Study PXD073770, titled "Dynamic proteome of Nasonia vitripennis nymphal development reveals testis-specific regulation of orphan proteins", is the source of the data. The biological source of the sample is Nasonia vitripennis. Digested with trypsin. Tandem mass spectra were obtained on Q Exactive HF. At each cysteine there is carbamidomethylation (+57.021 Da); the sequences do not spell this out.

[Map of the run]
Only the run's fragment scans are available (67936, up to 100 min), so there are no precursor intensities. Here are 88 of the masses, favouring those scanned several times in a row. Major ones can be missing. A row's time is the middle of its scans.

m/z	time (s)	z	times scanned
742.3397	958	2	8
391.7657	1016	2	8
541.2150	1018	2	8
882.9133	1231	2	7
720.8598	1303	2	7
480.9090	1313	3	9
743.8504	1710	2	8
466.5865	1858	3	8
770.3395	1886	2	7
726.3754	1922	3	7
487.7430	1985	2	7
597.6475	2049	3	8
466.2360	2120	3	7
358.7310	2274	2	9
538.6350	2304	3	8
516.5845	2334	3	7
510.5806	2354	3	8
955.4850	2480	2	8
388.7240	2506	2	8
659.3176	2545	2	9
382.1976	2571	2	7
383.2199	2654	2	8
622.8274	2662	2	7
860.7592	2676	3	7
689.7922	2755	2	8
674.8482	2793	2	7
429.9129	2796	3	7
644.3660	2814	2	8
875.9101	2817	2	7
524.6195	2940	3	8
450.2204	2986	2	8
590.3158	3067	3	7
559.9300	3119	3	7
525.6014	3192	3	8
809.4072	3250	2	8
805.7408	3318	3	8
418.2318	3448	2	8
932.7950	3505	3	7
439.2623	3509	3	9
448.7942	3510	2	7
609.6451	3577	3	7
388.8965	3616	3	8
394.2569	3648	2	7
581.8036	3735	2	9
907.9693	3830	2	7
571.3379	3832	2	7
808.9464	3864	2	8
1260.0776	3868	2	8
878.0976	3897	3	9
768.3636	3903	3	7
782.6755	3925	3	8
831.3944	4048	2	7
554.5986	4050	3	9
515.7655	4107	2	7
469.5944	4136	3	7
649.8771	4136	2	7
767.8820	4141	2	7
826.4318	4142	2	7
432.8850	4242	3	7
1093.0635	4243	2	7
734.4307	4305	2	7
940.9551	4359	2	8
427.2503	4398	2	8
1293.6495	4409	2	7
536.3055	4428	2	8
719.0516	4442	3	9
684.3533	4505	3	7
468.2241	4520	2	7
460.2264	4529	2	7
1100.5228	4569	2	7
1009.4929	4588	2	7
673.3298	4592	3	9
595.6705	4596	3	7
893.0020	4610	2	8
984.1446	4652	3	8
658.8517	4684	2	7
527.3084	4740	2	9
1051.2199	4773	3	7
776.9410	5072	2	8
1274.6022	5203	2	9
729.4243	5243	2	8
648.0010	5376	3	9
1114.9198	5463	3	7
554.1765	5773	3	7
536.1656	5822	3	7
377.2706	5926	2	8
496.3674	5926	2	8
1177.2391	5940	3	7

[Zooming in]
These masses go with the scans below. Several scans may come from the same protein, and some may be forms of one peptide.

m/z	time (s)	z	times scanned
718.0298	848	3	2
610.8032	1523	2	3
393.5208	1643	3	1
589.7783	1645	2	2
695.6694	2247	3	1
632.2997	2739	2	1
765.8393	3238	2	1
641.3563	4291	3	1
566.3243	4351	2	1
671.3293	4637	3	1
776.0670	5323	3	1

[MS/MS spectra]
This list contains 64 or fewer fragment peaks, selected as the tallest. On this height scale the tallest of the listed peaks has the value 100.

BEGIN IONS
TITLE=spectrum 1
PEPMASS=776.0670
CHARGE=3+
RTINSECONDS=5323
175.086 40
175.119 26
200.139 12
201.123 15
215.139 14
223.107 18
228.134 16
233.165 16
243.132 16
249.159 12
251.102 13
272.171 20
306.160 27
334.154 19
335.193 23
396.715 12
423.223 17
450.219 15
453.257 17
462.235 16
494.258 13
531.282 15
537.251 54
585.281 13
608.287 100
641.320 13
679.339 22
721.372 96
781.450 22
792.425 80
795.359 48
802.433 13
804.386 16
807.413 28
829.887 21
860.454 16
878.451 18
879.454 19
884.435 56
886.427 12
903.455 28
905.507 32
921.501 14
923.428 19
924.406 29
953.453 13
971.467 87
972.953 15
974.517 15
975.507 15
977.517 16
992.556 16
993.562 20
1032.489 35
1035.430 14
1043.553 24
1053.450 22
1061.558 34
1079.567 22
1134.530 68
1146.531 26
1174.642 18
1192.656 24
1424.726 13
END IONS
Interpretation: APPVEQGILSSLYSYIASDTSK
Match probability: 99%
Identified fragments: internal LS at 201.123; internal YS-CO at 223.107; internal YS at 251.102; y3 at 335.193; internal PPVE at 423.223; y4 at 450.219; b5 at 494.258; y5 at 537.251; y6 at 608.287; b7 at 679.339; y7 at 721.372; b8 at 792.425; y8 at 884.435; b9 at 905.507; y9-H2O at 953.453; y9 at 971.467; b10-NH3 at 975.507; b11-H2O at 1061.558; b11 at 1079.567; y10 at 1134.530; b12-H2O at 1174.642; b12 at 1192.656
Probably co-isolated: GVQYLNEIKDSVVAGFQWAAK (3+, m/z 775.08): b7 at 804.386; y7 at 807.413; y8 at 878.451; y9 at 977.517

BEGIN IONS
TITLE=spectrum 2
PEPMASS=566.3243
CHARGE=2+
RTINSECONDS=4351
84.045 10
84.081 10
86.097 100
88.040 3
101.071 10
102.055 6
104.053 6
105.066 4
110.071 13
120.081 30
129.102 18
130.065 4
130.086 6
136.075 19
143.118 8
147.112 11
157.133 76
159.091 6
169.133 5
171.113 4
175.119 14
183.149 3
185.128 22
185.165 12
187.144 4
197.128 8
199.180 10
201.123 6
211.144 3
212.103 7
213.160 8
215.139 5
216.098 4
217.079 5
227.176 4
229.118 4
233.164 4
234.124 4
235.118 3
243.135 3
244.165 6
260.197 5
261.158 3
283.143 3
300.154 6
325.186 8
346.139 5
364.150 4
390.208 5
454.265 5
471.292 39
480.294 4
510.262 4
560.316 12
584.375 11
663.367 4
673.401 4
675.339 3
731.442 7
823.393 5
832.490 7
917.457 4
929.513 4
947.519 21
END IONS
Interpretation: AIDTFLPNLK
Match probability: 99%
Identified fragments: immonium K-NH3 at 84.081; immonium L/I at 86.097; immonium D at 88.040; immonium F at 120.081; y1-H2O at 129.102; y1-NH3 at 130.086; y1 at 147.112; a2 at 157.133; internal LP-CO at 183.149; b2 at 185.128; internal ID-CO at 201.123; internal LP at 211.144; internal PN at 212.103; internal DT at 217.079; internal ID at 229.118; internal FL-CO at 233.164; y2 at 260.197; internal FL at 261.158; b3 at 300.154; internal LPN at 325.186; internal DTF-H2O at 346.139; internal DTF at 364.150; y4-NH3 at 454.265; y4 at 471.292; y5 at 584.375; y6 at 731.442; y7 at 832.490; y8-H2O at 929.513; y8 at 947.519

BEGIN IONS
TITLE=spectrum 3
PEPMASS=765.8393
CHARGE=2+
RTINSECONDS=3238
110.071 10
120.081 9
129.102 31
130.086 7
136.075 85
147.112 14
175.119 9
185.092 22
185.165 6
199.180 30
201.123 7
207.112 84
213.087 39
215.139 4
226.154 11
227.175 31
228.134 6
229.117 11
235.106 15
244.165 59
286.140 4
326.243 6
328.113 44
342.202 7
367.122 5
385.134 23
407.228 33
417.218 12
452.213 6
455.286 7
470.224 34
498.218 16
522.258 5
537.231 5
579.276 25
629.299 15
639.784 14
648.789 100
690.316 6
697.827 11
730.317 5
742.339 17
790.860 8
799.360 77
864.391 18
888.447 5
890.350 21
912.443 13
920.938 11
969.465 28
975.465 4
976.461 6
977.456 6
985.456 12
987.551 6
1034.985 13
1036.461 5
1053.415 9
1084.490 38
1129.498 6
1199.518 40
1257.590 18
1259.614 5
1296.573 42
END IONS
Interpretation: AYPDDGLGYGDYPK
Match probability: 99%
Identified fragments: y1-H2O at 129.102; y1-NH3 at 130.086; immonium Y at 136.075; y1 at 147.112; internal PD-CO at 185.092; a2 at 207.112; internal PD at 213.087; y2-H2O at 226.154; internal GLG at 228.134; b2 at 235.106; y2 at 244.165; internal DGL at 286.140; internal PDD at 328.113; internal PDDG at 385.134; y3 at 407.228; internal PDDGL at 498.218; y4 at 522.258; y5 at 579.276; y12-H2O++ at 639.784; y12++ at 648.789; y13++ at 730.317; y6 at 742.339; y7 at 799.360; y8 at 912.443; y9 at 969.465; y10 at 1084.490; y11 at 1199.518; y12 at 1296.573
Probably co-isolated: LLVEIFADHPGQSGGGGKDAGGGR (3+, m/z 765.72): y1 at 175.119; b2 at 227.175; b3 at 326.243; y5 at 417.218; b4 at 455.286; y15 at 1257.590

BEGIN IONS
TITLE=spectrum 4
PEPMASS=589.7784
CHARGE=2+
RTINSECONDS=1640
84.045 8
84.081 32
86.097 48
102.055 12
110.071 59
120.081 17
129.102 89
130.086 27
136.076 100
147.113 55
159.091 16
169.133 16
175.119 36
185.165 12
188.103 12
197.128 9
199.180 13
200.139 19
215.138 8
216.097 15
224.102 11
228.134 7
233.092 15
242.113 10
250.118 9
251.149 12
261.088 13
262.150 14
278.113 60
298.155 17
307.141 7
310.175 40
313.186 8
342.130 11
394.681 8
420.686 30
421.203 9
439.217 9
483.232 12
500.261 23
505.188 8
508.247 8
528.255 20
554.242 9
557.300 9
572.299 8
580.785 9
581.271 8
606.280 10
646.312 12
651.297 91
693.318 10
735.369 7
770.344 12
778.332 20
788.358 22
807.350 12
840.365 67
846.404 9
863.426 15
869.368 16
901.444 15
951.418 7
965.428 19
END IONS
Interpretation: YNLHPDEYK
Match probability: 99%
Identified fragments: immonium E-H2O at 84.045; immonium K-NH3 at 84.081; immonium L/I at 86.097; immonium E at 102.055; immonium H at 110.071; y1-H2O at 129.102; y1-NH3 at 130.086; immonium Y at 136.076; y1 at 147.113; internal NL-CO at 200.139; internal NL at 228.134; a2 at 250.118; internal LH at 251.149; b2-NH3 at 261.088; b2 at 278.113; y2 at 310.175; internal PDE at 342.130; y6++ at 394.681; y3-H2O at 421.203; y3 at 439.217; a4 at 500.261; internal PDEY at 505.188; y8++ at 508.247; b4 at 528.255; y4 at 554.242; prec-NH3++ at 581.271; y5 at 651.297; y6-H2O at 770.344; y6 at 788.358; b7 at 869.368; y7 at 901.444

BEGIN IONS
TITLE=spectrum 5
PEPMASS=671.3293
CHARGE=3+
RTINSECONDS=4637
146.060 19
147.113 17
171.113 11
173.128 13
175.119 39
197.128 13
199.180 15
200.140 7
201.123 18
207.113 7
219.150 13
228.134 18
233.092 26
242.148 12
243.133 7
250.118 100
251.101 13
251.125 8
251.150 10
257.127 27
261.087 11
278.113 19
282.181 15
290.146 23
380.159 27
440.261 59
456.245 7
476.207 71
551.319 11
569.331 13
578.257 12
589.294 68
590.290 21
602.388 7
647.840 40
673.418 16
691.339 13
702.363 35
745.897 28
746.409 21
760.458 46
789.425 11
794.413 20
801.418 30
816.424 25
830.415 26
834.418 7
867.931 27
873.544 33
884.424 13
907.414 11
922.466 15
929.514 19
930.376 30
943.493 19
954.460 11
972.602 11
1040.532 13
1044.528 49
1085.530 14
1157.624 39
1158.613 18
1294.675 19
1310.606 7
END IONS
Interpretation: NYDEPVHIDINILGEDR
Match probability: 99%
Identified fragments: internal LG at 171.113; y1 at 175.119; internal PV at 197.128; internal IN-CO at 200.140; internal IN at 228.134; a2 at 250.118; internal HI at 251.150; b2-NH3 at 261.087; b2 at 278.113; y2 at 290.146; y8-H2O++ at 456.245; y4 at 476.207; y5 at 589.294; y11++ at 647.840; y13++ at 745.897; y14-H2O++ at 801.418; y7 at 816.424; y15++ at 867.931; y8 at 929.514; y9 at 1044.528; y10 at 1157.624; y11 at 1294.675; b11 at 1310.606

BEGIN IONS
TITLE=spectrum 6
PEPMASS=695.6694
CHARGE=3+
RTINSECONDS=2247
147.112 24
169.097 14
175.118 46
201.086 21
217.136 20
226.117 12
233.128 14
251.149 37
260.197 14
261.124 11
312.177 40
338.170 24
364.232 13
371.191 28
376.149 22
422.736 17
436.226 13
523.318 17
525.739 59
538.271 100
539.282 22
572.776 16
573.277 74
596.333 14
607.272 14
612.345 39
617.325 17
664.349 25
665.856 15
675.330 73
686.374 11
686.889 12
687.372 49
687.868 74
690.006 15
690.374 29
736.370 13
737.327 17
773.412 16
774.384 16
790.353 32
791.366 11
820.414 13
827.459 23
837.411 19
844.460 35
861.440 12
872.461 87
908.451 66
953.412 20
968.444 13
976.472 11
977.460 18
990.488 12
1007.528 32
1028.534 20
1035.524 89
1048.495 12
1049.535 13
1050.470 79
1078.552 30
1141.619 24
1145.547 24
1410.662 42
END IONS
Interpretation: GVALRDPYYPYDHPEHR
Match probability: 99%
Identified fragments: y1 at 175.118; y4-NH3++ at 261.124; y2 at 312.177; y5++ at 338.170; internal DPY at 376.149; y8++ at 525.739; y4 at 538.271; y9++ at 607.272; b6 at 612.345; y5 at 675.330; y11++ at 737.327; y6 at 790.353; a8 at 844.460; b8 at 872.461; y7 at 953.412; a9 at 1007.528; b9 at 1035.524; y8 at 1050.470; b12 at 1410.662
Probably co-isolated: AEIGIAM(ox)GSGTAVAK (2+, m/z 696.36): y1 at 147.112; b2 at 201.086; b4 at 371.191; y8 at 690.374; y9 at 837.411; y10 at 908.451; y12 at 1078.552

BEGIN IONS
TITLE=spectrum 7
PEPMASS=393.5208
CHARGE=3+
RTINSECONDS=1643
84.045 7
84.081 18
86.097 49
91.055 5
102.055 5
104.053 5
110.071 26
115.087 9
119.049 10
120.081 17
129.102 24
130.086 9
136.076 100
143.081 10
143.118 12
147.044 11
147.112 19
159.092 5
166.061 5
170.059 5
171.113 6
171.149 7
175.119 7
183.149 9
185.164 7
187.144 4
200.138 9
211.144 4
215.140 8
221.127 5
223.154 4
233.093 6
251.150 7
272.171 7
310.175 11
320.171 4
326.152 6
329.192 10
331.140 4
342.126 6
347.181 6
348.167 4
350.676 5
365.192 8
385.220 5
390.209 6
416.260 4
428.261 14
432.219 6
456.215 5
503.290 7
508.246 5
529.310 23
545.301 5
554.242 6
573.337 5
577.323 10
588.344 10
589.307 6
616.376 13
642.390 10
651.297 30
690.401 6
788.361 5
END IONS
The same neutral mass as scan 4, in a different charge state and at about the same time. Recurring here: scan 4's y1, y2, y4, y5, y6 and y8++.
Interpretation: YNLHPDEYK
Match probability: 99%
Identified fragments: immonium E-H2O at 84.045; immonium K-NH3 at 84.081; immonium L/I at 86.097; immonium E at 102.055; immonium H at 110.071; y1-H2O at 129.102; y1-NH3 at 130.086; immonium Y at 136.076; y1 at 147.112; y2 at 310.175; y5++ at 326.152; internal PDE at 342.126; internal NLH at 365.192; y8++ at 508.246; y4 at 554.242; y5 at 651.297; y6 at 788.361
Probably co-isolated: AALTVGPR (2+, m/z 392.74): b2 at 143.081; y1 at 175.119; y2 at 272.171; y3 at 329.192; y4 at 428.261; y5 at 529.310; y6 at 642.390

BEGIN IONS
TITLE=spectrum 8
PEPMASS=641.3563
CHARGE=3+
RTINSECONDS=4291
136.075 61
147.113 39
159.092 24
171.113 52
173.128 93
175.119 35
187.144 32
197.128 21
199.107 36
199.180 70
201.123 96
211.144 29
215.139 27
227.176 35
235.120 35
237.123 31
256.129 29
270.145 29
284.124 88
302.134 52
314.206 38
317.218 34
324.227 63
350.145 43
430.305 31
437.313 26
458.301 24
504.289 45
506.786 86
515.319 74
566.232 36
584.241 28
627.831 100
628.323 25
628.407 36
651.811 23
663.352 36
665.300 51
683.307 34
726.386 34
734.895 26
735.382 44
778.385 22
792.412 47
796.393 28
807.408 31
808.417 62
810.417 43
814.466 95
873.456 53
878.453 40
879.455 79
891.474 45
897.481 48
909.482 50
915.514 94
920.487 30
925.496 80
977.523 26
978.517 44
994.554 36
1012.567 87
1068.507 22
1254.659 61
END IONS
Interpretation: no peptide assigned
Several fragments fit a peptide of similar m/z: ILPHDFSVPTGELGPTLK (3+, m/z 641.02): y1 at 147.113; b2 at 227.176; b3 at 324.227; y4 at 458.301; y5 at 515.319; y6 at 628.407; b7 at 810.417; y8 at 814.466; b8 at 909.482; y9 at 915.514; y10 at 1012.567

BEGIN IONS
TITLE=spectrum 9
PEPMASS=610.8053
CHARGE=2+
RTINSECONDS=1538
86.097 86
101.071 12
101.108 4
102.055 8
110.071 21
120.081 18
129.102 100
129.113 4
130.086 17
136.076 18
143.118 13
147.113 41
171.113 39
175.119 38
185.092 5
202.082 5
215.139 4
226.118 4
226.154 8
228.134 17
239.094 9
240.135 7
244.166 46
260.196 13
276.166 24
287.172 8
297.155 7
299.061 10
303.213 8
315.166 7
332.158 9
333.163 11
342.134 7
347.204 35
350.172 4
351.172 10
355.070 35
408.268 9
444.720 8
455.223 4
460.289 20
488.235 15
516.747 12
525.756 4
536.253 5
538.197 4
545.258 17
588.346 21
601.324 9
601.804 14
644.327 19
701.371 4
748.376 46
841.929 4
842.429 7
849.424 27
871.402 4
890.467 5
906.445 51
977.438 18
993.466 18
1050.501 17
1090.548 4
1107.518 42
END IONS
Interpretation: LGGSGTCQLATR
Match probability: 99%
Identified fragments: immonium L/I at 86.097; immonium Q at 101.071; immonium R at 129.113; a2 at 143.118; b2 at 171.113; y1 at 175.119; internal GGS at 202.082; b3 at 228.134; y2 at 276.166; a4 at 287.172; b4-H2O at 297.155; b4 at 315.166; y3 at 347.204; y8-H2O++ at 444.720; b6-H2O at 455.223; y4 at 460.289; y9-H2O++ at 488.235; y10-H2O++ at 516.747; y10++ at 525.756; y11-H2O++ at 545.258; y5 at 588.346; prec-H2O++ at 601.804; y6 at 748.376; y7 at 849.424; y8 at 906.445; y10 at 1050.501; y11 at 1107.518

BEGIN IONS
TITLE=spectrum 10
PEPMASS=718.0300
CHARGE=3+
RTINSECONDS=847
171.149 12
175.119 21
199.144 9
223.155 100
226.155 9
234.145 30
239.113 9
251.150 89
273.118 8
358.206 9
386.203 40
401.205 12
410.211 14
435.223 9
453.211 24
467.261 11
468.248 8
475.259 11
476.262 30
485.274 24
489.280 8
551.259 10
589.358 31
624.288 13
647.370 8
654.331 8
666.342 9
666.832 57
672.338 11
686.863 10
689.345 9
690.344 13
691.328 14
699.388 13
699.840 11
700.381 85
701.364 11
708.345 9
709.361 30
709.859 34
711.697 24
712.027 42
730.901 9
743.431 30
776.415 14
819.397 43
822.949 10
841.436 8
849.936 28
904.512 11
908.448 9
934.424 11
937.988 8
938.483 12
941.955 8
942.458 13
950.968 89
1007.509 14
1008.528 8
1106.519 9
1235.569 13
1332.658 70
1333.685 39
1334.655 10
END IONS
Interpretation: unknown

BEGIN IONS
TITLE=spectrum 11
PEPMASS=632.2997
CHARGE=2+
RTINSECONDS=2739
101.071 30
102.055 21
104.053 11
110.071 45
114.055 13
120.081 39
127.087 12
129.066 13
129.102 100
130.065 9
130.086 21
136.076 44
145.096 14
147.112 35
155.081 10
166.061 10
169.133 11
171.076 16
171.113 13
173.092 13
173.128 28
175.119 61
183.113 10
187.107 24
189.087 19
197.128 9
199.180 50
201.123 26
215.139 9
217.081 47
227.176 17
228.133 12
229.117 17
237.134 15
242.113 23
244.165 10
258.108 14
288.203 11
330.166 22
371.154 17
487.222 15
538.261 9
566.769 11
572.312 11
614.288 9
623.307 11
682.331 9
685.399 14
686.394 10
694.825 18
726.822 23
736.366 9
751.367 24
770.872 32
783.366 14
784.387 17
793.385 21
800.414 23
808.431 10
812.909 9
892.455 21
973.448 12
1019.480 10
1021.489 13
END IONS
Interpretation: LMDLVNSDSNR
Match probability: 55%
Not ruled out: NNHRQESHNK (prob. 10%)
Identified fragments for the leading candidate: immonium M at 104.053; y1 at 175.119; b5 at 572.312; prec-H2O++ at 623.307; y9 at 1019.480

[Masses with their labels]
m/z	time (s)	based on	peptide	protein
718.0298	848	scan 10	no label	-
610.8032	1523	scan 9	LGGSGTCQLATR	SEC7 domain-containing protein (A0A7M7Q0T6)
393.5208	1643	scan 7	YNLHPDEYK	NADH dehydrogenase [ubiquinone] 1 beta subcomplex subunit 8, mitochondrial (A0A7M6UDB8)
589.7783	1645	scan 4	YNLHPDEYK	NADH dehydrogenase [ubiquinone] 1 beta subcomplex subunit 8, mitochondrial (A0A7M6UDB8)
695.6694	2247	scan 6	GVALRDPYYPYDHPEHR	NADH dehydrogenase [ubiquinone] 1 beta subcomplex subunit 8, mitochondrial (A0A7M6UDB8)
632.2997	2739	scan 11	LMDLVNSDSNR (uncertain)	SEC7 domain-containing protein (A0A7M7Q0T6), if the peptide is right
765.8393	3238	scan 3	AYPDDGLGYGDYPK	NADH dehydrogenase [ubiquinone] 1 beta subcomplex subunit 8, mitochondrial (A0A7M6UDB8)
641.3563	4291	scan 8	no label	-
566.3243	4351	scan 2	AIDTFLPNLK	SEC7 domain-containing protein (A0A7M7Q0T6)
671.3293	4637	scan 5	NYDEPVHIDINILGEDR	NADH dehydrogenase [ubiquinone] 1 beta subcomplex subunit 8, mitochondrial (A0A7M6UDB8)
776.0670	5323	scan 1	APPVEQGILSSLYSYIASDTSK	SEC7 domain-containing protein (A0A7M7Q0T6)

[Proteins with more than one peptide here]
- Scans 1, 2 and 9: 3 peptides of SEC7 domain-containing protein (A0A7M7Q0T6). These scans cover residues 1007-1018, 1079-1100 and 1610-1619 of its 1891 residues. Scan 11 may belong here too.
- Scans 3, 4, 5, 6 and 7: 4 peptides of NADH dehydrogenase [ubiquinone] 1 beta subcomplex subunit 8, mitochondrial (A0A7M6UDB8). These scans cover residues 53-75, 80-96 and 98-114 of its 174 residues.